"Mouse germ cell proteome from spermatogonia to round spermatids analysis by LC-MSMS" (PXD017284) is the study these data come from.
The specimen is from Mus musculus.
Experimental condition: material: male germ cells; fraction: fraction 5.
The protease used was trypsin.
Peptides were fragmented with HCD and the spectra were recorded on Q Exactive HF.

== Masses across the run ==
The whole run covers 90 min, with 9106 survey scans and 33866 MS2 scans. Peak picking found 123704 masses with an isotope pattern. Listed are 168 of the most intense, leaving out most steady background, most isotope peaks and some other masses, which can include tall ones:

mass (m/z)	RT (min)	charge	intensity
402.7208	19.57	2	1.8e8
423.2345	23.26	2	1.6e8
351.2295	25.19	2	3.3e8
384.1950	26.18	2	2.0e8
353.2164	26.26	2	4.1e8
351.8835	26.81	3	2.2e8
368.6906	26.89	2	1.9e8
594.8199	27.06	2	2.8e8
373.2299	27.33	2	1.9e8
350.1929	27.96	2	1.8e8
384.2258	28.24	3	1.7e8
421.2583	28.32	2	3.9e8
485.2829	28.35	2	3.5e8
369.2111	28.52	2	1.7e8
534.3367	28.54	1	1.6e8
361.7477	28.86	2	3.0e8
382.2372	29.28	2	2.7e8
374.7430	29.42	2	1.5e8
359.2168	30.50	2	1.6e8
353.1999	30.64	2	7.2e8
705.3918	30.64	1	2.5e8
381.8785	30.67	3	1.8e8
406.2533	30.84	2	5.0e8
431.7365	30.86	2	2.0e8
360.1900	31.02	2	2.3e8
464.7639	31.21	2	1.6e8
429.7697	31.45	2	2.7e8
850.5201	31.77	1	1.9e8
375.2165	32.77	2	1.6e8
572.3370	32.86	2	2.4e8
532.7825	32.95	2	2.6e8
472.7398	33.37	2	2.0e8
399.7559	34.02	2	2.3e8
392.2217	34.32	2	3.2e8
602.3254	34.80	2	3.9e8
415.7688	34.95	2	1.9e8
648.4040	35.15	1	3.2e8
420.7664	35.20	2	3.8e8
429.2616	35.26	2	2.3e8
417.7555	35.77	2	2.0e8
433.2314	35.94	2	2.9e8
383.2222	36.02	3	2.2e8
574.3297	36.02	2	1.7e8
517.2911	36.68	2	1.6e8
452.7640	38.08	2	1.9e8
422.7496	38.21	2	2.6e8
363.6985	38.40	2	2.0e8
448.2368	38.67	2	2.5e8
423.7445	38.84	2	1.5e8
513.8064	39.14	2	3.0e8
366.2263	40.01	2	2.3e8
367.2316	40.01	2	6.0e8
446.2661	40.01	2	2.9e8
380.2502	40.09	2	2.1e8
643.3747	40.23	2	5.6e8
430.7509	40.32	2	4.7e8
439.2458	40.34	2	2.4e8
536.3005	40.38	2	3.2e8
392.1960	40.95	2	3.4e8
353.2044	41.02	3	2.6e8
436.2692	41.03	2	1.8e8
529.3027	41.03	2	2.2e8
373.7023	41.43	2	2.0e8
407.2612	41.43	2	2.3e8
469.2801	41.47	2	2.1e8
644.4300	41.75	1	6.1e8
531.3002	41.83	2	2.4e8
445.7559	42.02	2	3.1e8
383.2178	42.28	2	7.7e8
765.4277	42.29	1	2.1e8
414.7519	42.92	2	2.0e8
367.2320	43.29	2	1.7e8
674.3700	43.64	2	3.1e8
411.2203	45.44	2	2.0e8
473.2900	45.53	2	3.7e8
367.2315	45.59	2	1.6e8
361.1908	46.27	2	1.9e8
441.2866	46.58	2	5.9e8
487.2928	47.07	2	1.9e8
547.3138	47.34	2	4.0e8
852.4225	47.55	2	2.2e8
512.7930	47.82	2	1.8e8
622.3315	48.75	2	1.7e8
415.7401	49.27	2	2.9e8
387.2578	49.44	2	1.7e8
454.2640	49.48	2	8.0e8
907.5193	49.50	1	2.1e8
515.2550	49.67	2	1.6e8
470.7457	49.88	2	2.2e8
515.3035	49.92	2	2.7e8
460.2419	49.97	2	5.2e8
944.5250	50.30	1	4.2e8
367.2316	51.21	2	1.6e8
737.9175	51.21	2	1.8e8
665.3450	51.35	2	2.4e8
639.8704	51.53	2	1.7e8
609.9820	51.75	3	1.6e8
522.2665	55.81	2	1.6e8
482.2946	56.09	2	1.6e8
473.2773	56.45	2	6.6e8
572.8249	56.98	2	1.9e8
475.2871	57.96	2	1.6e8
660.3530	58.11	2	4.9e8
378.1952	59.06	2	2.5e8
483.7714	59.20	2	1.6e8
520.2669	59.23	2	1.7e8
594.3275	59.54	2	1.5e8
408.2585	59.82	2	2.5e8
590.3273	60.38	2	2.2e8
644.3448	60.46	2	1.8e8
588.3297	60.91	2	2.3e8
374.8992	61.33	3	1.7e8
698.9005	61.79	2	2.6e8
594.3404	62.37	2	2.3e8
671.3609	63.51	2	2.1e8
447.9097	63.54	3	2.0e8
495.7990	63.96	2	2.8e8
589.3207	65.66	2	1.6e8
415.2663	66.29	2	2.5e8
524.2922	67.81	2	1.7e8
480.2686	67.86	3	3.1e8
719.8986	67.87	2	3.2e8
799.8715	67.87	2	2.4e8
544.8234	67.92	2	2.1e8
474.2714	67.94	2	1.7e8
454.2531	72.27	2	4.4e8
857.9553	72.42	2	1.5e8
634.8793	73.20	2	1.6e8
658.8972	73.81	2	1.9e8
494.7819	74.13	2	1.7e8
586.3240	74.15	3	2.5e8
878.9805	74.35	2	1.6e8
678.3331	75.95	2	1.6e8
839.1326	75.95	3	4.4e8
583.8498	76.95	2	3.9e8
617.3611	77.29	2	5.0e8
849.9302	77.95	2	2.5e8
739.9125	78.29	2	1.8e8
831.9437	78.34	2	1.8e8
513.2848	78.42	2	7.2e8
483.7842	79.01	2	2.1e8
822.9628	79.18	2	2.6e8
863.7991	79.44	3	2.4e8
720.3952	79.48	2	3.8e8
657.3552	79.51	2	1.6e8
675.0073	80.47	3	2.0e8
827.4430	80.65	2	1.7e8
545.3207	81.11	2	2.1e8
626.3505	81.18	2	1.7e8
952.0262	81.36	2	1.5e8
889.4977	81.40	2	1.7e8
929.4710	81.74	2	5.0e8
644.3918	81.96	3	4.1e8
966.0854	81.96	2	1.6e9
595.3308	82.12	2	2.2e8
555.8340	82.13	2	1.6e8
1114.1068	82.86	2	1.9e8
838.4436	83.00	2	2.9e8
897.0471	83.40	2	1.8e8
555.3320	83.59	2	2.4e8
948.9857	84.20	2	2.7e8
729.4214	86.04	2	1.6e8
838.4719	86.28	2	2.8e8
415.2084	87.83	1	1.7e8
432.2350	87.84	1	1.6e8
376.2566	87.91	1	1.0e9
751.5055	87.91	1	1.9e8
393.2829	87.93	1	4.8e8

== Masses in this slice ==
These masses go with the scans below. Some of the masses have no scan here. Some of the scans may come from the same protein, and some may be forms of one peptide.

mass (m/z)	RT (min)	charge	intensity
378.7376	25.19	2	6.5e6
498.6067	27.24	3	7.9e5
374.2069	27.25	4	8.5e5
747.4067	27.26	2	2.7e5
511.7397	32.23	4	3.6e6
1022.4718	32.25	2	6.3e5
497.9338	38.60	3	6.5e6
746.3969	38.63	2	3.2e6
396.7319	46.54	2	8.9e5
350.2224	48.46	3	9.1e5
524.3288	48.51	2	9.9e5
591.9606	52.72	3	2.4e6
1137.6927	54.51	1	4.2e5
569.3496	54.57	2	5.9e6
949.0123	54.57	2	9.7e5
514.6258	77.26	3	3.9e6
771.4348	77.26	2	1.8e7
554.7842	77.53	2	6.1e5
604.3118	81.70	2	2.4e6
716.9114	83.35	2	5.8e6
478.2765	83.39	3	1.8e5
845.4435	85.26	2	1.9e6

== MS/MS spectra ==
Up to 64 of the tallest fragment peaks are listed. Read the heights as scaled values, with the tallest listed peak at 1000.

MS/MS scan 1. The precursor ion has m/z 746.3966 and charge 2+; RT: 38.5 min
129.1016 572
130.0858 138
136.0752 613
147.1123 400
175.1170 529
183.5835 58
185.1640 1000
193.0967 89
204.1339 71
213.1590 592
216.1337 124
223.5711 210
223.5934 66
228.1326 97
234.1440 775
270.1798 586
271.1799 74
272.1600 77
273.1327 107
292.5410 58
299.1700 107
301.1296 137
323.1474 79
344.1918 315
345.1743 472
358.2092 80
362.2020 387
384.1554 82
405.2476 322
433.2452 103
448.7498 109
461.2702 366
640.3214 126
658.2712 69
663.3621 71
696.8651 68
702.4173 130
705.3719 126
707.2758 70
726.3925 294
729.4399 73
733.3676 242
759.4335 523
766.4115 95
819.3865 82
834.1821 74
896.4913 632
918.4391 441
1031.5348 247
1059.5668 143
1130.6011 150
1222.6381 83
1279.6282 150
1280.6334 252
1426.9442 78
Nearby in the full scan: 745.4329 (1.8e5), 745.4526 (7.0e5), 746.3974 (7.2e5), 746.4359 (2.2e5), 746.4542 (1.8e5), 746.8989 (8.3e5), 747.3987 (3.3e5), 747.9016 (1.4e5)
Marked peaks:
- 147.11: y1
- 234.14: y2
- 362.20: y3
- 461.27: y4
- 702.42: y6
- 759.43: y7
- 896.49: y8
- 448.75: y8 2+
- 1059.57: y9
- 1279.63: y11
- 640.32: y11 2+
- 696.87: y12 2+
- 213.16: b2
- 270.18: b3
- 433.25: b4
- 733.37: b6
- 918.44: b8
- 1031.53: b9
- 1130.60: b10
- 129.10: y1-H2O
- 130.09: y1-NH3
- 216.13: y2-H2O
- 344.19: y3-H2O
- 345.17: y3-NH3
- 185.16: a2
- 405.25: a4
- 705.37: a6
- 228.13: int VQ
- 273.13: int YH-CO
- 299.17: int GQI
- 301.13: int YH
- 323.15: int HGQ
- 384.16: int GYY
- 136.08: Imm-Y
Best candidate: VLGYYHGQIVQSK
Reliability: near certain, 99%

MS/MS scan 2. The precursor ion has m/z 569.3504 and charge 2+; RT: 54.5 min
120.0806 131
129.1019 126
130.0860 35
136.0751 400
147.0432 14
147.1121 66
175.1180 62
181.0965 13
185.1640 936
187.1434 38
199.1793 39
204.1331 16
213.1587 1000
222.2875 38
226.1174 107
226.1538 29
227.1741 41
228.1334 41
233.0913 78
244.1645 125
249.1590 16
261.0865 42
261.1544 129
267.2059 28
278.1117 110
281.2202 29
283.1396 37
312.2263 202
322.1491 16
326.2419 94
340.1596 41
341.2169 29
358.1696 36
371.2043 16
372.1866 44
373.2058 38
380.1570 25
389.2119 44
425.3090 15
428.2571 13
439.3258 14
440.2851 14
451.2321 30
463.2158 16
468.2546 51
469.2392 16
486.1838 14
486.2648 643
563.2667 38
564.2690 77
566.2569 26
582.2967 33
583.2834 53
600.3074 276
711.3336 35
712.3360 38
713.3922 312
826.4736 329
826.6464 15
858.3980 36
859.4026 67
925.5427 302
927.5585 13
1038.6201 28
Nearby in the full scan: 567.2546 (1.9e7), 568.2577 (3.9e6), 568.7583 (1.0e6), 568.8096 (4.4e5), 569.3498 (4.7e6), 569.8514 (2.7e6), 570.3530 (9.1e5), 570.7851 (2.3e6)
Marked peaks:
- 147.11: y1
- 204.13: y2
- 261.15: y3
- 389.21: y4
- 486.26: y5
- 600.31: y6
- 713.39: y7
- 826.47: y8
- 925.54: y9
- 1038.62: y10
- 213.16: b2
- 312.23: b3
- 425.31: b4
- 129.10: y1-H2O
- 130.09: y1-NH3
- 371.20: y4-H2O
- 372.19: y4-NH3
- 469.24: y5-NH3
- 583.28: y6-NH3
- 185.16: a2
- 199.18: int LL-CO
- 226.12: int PQ
- 227.17: int LL
- 228.13: int LN
- 283.14: int PQG
- 326.24: int LVL
- 340.16: int NPQ
- 341.22: int LLN
- 439.33: int LVLL
- 440.29: int VLLN
Best candidate: VLVLLNPQGGK
Reliability: near certain, 99%

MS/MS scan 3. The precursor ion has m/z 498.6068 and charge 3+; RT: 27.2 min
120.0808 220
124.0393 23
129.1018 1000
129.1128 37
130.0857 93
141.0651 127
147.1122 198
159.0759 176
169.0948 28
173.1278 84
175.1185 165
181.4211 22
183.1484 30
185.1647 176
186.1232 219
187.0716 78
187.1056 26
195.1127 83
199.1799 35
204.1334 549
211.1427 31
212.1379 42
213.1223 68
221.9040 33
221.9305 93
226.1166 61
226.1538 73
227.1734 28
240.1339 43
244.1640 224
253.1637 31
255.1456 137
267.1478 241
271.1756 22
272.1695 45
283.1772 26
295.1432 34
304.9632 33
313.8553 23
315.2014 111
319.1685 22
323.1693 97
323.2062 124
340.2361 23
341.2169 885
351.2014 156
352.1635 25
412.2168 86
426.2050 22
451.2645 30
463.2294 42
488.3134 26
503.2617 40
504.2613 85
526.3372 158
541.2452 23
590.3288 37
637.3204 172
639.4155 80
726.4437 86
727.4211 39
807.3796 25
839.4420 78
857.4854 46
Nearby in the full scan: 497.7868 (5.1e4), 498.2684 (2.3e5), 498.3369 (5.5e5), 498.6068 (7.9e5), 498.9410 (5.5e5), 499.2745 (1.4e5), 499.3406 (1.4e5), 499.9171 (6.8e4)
Marked peaks:
- 147.11: y1
- 244.16: y2
- 341.22: y3
- 526.34: y5
- 639.42: y6
- 726.44: y7
- 857.49: y8
- 590.33: y11 2+
- 187.07: b2
- 412.22: b4
- 637.32: b6
- 319.17: b6 2+
- 129.10: y1-H2O
- 130.09: y1-NH3
- 226.15: y2-H2O
- 323.21: y3-H2O
- 159.08: a2
- 283.18: int GKP
- 323.17: int PPQ
- 451.26: int KPPQ
- 541.25: int PPQMS
Best candidate: GEKPPQMSLGKPPK
Reliability: near certain, 99%

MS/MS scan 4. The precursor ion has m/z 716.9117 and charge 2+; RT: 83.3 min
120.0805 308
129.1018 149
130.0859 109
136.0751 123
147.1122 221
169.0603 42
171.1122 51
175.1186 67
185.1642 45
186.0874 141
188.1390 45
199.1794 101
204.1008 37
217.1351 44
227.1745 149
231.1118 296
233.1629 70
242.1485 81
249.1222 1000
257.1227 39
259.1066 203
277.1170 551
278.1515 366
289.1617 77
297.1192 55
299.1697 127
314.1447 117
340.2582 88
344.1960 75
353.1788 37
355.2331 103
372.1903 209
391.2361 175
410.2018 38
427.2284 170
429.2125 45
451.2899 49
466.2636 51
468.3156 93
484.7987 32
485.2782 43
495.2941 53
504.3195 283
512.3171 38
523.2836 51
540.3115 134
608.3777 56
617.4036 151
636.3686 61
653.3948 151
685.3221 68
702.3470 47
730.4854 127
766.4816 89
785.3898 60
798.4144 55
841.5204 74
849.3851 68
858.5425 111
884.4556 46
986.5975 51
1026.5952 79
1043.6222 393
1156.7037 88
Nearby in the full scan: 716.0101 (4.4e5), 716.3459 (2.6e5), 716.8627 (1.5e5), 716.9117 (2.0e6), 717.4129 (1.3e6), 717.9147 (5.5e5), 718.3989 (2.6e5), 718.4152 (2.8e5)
Marked peaks:
- 147.11: y1
- 278.15: y2
- 391.24: y3
- 504.32: y4
- 617.40: y5
- 730.49: y6
- 858.54: y7
- 986.60: y8
- 1043.62: y9
- 1156.70: y10
- 277.12: b2
- 129.10: y1-H2O
- 130.09: y1-NH3
- 841.52: y7-NH3
- 1026.60: y9-NH3
- 259.11: b2-H2O
- 372.19: b3-H2O
- 429.21: b4-H2O
- 685.32: b6-H2O
- 798.41: b7-H2O
- 249.12: a2
- 171.11: int IG
- 186.09: int GQ
- 199.18: int LI-CO
- 227.17: int LI
- 242.15: int QL
- 257.12: int QQ
- 299.17: int IGQ
- 314.14: int GQQ
- 340.26: int LIL
- 355.23: int QLI
- 427.23: int IGQQ
- 468.32: int QLIL
- 120.08: Imm-F
Best candidate: EFIGQQLILIMK
Reliability: near certain, 99%

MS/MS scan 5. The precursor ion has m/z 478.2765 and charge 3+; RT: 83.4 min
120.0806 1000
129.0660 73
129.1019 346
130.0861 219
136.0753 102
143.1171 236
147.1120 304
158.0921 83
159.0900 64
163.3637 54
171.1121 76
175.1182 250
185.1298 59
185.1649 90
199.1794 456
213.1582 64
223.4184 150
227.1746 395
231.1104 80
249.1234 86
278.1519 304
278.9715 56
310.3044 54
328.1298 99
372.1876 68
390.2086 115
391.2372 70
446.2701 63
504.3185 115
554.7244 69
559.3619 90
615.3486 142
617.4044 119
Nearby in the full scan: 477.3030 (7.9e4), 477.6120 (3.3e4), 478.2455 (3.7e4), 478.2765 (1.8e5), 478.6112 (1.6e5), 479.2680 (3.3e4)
The same neutral mass as scan 4, at another charge and at about the same time. Shared peaks include that scan's y1, y2, y3, y4 and y5.
Marked peaks:
- 147.11: y1
- 278.15: y2
- 391.24: y3
- 504.32: y4
- 617.40: y5
- 129.10: y1-H2O
- 130.09: y1-NH3
- 372.19: b3-H2O
- 249.12: a2
- 143.12: int IG-CO
- 171.11: int IG
- 199.18: int LI-CO
- 227.17: int LI
- 120.08: Imm-F
Best candidate: EFIGQQLILIMK
Reliability: near certain, 99%

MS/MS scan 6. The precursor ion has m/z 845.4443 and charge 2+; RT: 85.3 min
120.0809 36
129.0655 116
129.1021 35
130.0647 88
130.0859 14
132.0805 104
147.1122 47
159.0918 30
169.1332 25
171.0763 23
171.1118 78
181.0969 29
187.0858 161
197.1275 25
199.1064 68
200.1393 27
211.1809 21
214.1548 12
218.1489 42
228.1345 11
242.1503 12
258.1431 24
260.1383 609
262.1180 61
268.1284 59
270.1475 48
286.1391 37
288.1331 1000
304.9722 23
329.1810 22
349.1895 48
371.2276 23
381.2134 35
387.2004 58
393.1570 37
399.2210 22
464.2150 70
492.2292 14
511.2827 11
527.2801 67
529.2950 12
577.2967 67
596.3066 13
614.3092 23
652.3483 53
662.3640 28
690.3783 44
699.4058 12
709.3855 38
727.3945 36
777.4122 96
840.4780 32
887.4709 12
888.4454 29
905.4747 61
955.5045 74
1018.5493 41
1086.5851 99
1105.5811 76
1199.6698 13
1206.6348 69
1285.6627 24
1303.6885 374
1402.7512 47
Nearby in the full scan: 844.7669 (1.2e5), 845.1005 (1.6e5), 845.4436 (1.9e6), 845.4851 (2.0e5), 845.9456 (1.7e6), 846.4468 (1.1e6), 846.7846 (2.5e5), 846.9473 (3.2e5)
Marked peaks:
- 147.11: y1
- 218.15: y2
- 349.19: y3
- 464.22: y4
- 577.30: y5
- 690.38: y6
- 777.41: y7
- 905.47: y8
- 1018.55: y9
- 1105.58: y10
- 1206.63: y11
- 1303.69: y12
- 652.35: y12 2+
- 1402.75: y13
- 288.13: b2
- 387.20: b3
- 129.10: y1-H2O
- 130.09: y1-NH3
- 200.14: y2-H2O
- 887.47: y8-H2O
- 888.45: y8-NH3
- 1285.66: y12-H2O
- 260.14: a2
- 169.13: int VP-CO
- 171.11: int PT-CO
- 181.10: int PT-H2O
- 197.13: int VP
- 199.11: int PT
- 214.15: int LQ-CO
- 242.15: int LQ
- 268.13: int PTS-H2O
- 286.14: int PTS
- 329.18: int SLQ
- 399.22: int PTSL
- 527.28: int PTSLQ
- 614.31: int PTSLQS
- 159.09: Imm-W
Best candidate: TWVPTSLQSLIDMAK
Reliability: near certain, 99%

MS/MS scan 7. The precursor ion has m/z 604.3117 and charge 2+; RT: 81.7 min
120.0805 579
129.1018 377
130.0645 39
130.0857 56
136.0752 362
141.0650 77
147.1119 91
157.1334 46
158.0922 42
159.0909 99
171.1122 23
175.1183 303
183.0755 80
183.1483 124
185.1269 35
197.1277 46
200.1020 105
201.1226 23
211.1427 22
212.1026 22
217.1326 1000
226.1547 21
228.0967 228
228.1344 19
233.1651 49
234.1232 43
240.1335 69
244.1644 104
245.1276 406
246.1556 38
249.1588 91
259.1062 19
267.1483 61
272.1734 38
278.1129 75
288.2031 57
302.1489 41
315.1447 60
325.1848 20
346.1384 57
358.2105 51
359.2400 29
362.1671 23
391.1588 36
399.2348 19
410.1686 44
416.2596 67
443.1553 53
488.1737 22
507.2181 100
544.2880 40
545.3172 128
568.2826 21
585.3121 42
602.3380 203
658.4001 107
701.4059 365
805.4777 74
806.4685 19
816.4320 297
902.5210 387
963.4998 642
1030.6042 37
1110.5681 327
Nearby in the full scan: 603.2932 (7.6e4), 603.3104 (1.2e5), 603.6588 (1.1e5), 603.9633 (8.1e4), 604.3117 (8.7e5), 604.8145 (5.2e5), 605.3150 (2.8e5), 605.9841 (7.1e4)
Marked peaks: none made
Best candidate: unknown

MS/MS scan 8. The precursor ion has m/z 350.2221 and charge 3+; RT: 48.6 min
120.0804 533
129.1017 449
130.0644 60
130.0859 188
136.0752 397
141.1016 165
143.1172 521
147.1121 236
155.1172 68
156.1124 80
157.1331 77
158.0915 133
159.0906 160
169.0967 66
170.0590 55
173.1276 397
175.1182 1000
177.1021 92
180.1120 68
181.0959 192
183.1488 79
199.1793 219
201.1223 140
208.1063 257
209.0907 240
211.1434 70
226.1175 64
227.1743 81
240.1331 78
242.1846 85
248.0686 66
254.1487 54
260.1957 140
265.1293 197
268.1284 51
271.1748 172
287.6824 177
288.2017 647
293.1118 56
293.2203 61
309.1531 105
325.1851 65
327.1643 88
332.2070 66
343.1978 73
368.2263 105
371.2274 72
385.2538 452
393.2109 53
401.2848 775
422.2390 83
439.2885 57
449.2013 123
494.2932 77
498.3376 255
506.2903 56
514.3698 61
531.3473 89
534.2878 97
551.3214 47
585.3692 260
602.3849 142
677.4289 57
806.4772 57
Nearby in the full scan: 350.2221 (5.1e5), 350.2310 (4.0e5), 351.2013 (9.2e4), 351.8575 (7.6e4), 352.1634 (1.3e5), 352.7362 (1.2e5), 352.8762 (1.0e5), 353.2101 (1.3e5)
Marked peaks:
- 175.12: y1
- 288.20: y2
- 401.28: y3
- 514.37: y4
- 677.43: y5
- 806.48: y6
- 242.18: b2
- 371.23: b3
- 534.29: b4
- 158.09: y1-NH3
- 271.17: y2-NH3
- 136.08: Imm-Y
Best candidate: LKEYLLIR at M+1
Reliability: near certain, 98%

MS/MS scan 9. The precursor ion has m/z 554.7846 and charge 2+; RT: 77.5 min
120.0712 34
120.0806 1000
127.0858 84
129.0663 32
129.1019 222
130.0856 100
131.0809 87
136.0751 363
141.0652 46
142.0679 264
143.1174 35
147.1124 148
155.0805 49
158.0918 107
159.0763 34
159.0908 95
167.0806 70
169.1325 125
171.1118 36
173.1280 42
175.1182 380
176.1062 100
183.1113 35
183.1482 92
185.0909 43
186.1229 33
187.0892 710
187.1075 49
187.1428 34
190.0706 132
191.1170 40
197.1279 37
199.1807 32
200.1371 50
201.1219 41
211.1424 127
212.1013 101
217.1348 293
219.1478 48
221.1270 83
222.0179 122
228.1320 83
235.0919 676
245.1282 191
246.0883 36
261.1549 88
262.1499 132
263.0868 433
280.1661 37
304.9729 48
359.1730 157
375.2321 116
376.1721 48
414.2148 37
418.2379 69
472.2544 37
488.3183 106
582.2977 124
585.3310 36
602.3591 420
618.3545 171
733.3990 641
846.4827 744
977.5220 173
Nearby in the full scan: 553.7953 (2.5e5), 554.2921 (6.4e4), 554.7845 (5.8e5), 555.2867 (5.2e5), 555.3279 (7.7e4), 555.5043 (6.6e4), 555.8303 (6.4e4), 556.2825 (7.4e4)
Marked peaks:
- 175.12: y1
- 262.15: y2
- 375.23: y3
- 488.32: y4
- 602.36: y5
- 733.40: y6
- 846.48: y7
- 977.52: y8
- 263.09: b2
- 376.17: b3
- 158.09: y1-NH3
- 585.33: y5-NH3
- 235.09: a2
- 173.13: int IS-CO
- 183.11: int IS-H2O
- 200.14: int NL-CO
- 201.12: int IS
- 228.13: int NL
- 246.09: int MN
- 359.17: int LMN
- 472.25: int LMNL
Best candidate: MMLMNLISR
Reliability: near certain, 99%

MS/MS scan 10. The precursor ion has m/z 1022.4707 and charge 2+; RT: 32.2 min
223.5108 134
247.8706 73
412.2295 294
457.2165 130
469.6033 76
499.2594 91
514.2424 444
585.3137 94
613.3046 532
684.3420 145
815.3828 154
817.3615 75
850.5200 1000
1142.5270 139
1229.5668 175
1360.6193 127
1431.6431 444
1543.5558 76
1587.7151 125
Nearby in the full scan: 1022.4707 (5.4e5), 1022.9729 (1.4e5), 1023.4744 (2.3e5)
Marked peaks:
- 412.23: y3
- 499.26: y4
- 1142.53: y12
- 1360.62: y14
- 1431.64: y15
- 1587.72: y17
- 457.22: b4
- 514.24: b5
- 613.30: b6
- 684.34: b7
- 815.38: b8
- 1229.57: b14
- 585.31: a6
Best candidate: AFTHGVAMSGGGGVNMASHQK
Reliability: very likely, 90%

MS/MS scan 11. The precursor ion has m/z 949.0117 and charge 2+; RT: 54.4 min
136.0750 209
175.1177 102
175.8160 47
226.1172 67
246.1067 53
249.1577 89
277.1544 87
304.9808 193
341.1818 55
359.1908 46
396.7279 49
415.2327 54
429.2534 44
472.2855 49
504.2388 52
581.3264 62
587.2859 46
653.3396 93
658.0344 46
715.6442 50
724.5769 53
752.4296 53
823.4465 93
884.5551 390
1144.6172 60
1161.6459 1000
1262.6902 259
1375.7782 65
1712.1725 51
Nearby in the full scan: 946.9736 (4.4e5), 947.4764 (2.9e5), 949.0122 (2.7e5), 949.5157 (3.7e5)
Marked peaks:
- 175.12: y1
- 653.34: y5
- 823.45: y7
- 1161.65: y10
- 581.33: y10 2+
- 1262.69: y11
- 1375.78: y12
- 277.15: b2
- 1144.62: y10-NH3
- 504.24: b5-H2O
- 249.16: a2
- 226.12: int PQ
- 246.11: int SGT
- 359.19: int SGTL
- 136.08: Imm-Y
Best candidate: IYSGTLTPQLAVHNINR
Reliability: near certain, 99%

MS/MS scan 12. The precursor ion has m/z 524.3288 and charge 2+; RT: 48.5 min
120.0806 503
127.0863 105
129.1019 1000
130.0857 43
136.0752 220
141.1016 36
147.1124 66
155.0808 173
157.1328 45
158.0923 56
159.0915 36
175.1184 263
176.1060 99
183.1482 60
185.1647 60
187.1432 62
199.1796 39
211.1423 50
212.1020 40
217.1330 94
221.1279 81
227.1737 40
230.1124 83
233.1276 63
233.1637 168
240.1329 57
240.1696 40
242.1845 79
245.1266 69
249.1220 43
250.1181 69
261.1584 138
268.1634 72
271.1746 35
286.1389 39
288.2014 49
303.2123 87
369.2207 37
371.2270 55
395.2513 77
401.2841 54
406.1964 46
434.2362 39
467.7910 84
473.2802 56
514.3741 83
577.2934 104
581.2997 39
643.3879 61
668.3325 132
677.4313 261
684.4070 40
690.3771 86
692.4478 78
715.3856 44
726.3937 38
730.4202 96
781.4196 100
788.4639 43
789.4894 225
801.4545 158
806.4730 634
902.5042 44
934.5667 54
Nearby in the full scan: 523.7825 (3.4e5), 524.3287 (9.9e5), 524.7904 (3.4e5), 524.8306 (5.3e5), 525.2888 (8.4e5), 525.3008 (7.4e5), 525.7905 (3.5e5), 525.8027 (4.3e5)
Marked peaks:
- 175.12: y1
- 288.20: y2
- 401.28: y3
- 514.37: y4
- 677.43: y5
- 806.47: y6
- 934.57: y7
- 467.79: y7 2+
- 242.18: b2
- 371.23: b3
- 158.09: y1-NH3
- 271.17: y2-NH3
- 788.46: y6-H2O
- 406.20: int EYL
- 136.08: Imm-Y
Best candidate: LKEYLLIR
Reliability: near certain, 99%

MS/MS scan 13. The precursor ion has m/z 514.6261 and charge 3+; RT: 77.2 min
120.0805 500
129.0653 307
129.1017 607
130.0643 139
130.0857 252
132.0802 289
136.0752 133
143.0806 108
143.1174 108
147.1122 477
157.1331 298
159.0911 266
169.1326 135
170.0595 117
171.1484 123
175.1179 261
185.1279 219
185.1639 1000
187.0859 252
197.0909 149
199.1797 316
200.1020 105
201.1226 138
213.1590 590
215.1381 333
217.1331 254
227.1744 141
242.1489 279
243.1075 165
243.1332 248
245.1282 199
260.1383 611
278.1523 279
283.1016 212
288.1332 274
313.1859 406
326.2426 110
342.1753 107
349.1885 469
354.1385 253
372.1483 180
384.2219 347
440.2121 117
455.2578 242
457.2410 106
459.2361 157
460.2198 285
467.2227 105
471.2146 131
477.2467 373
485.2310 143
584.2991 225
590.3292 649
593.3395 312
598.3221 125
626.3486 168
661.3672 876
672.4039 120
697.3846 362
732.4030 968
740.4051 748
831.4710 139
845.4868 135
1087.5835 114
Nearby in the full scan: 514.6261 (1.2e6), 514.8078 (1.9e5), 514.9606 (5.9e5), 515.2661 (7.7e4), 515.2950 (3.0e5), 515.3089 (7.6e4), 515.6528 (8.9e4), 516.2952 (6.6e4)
Marked peaks:
- 147.11: y1
- 278.15: y2
- 349.19: y3
- 477.25: y4
- 590.33: y5
- 661.37: y6
- 732.40: y7
- 845.49: y8
- 1087.58: y12
- 213.16: b2
- 326.24: b3
- 626.35: b7
- 697.38: b8
- 129.10: y1-H2O
- 130.09: y1-NH3
- 459.24: y4-H2O
- 460.22: y4-NH3
- 185.16: a2
- 242.15: int GAL
- 243.11: int GGGA
- 313.19: int ALQ
- 384.22: int AALQ
Best candidate: VIIEGGGALAALQAMK
Reliability: near certain, 99%

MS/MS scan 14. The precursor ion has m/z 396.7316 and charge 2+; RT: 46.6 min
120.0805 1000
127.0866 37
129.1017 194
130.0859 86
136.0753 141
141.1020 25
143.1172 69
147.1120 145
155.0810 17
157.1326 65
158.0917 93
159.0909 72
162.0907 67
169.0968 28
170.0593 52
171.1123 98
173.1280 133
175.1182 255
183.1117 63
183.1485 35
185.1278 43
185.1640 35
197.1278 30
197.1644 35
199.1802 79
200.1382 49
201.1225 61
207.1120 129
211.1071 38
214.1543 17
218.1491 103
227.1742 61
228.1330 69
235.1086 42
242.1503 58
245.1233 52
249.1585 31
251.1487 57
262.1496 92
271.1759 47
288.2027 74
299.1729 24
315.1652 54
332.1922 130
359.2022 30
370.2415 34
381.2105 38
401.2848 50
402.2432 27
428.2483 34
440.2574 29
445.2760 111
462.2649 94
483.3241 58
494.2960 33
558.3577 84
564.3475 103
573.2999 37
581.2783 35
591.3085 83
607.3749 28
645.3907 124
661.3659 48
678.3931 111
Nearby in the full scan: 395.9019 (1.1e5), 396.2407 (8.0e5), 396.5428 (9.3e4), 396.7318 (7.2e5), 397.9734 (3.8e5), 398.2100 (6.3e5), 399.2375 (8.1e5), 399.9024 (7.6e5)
Marked peaks:
- 147.11: y1
- 218.15: y2
- 332.19: y3
- 445.28: y4
- 558.36: y5
- 645.39: y6
- 235.11: b2
- 129.10: y1-H2O
- 130.09: y1-NH3
- 200.14: y2-H2O
- 201.12: y2-NH3
- 315.17: y3-NH3
- 428.25: y4-NH3
- 207.11: a2
- 199.18: int IL-CO
- 227.17: int IL
- 228.13: int LN
- 299.17: int LNA
- 120.08: Imm-F
Best candidate: FSILNAK
Reliability: very likely, 95%

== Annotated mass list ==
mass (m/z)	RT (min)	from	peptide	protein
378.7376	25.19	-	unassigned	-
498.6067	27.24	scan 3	GEKPPQMSLGKPPK	Bclaf3
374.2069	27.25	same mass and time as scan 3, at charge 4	GEKPPQMSLGKPPK	Bclaf3
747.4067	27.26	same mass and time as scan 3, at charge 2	GEKPPQMSLGKPPK	Bclaf3
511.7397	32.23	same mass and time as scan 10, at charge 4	AFTHGVAMSGGGGVNMASHQK	Add3
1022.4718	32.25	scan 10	AFTHGVAMSGGGGVNMASHQK	Add3
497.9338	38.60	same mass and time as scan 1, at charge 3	VLGYYHGQIVQSK	Ckap2
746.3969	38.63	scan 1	VLGYYHGQIVQSK	Ckap2
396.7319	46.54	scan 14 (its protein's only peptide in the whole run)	FSILNAK	Spop (or a close relative) (rests on one peptide)
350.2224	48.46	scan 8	LKEYLLIR at M+1	Ckap2
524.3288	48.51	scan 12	LKEYLLIR	Ckap2
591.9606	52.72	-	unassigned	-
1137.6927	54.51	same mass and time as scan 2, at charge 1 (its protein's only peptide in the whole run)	VLVLLNPQGGK	Sphk1 (rests on one peptide)
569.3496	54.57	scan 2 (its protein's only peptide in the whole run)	VLVLLNPQGGK	Sphk1 (rests on one peptide)
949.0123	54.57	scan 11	IYSGTLTPQLAVHNINR	Gfm2
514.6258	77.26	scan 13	VIIEGGGALAALQAMK	Armc6
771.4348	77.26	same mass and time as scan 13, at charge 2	VIIEGGGALAALQAMK	Armc6
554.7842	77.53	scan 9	MMLMNLISR	Sdad1
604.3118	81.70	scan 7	unassigned	-
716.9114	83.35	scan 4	EFIGQQLILIMK	Ncapg
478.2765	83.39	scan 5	EFIGQQLILIMK	Ncapg
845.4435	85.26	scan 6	TWVPTSLQSLIDMAK	Tfip11

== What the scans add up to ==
- Scans 1, 8 and 12: 2 peptides of Cytoskeleton-associated protein 2 (Ckap2, Q3V1H1). These scans cover residues 43-50 and 171-183 of its 664 residues.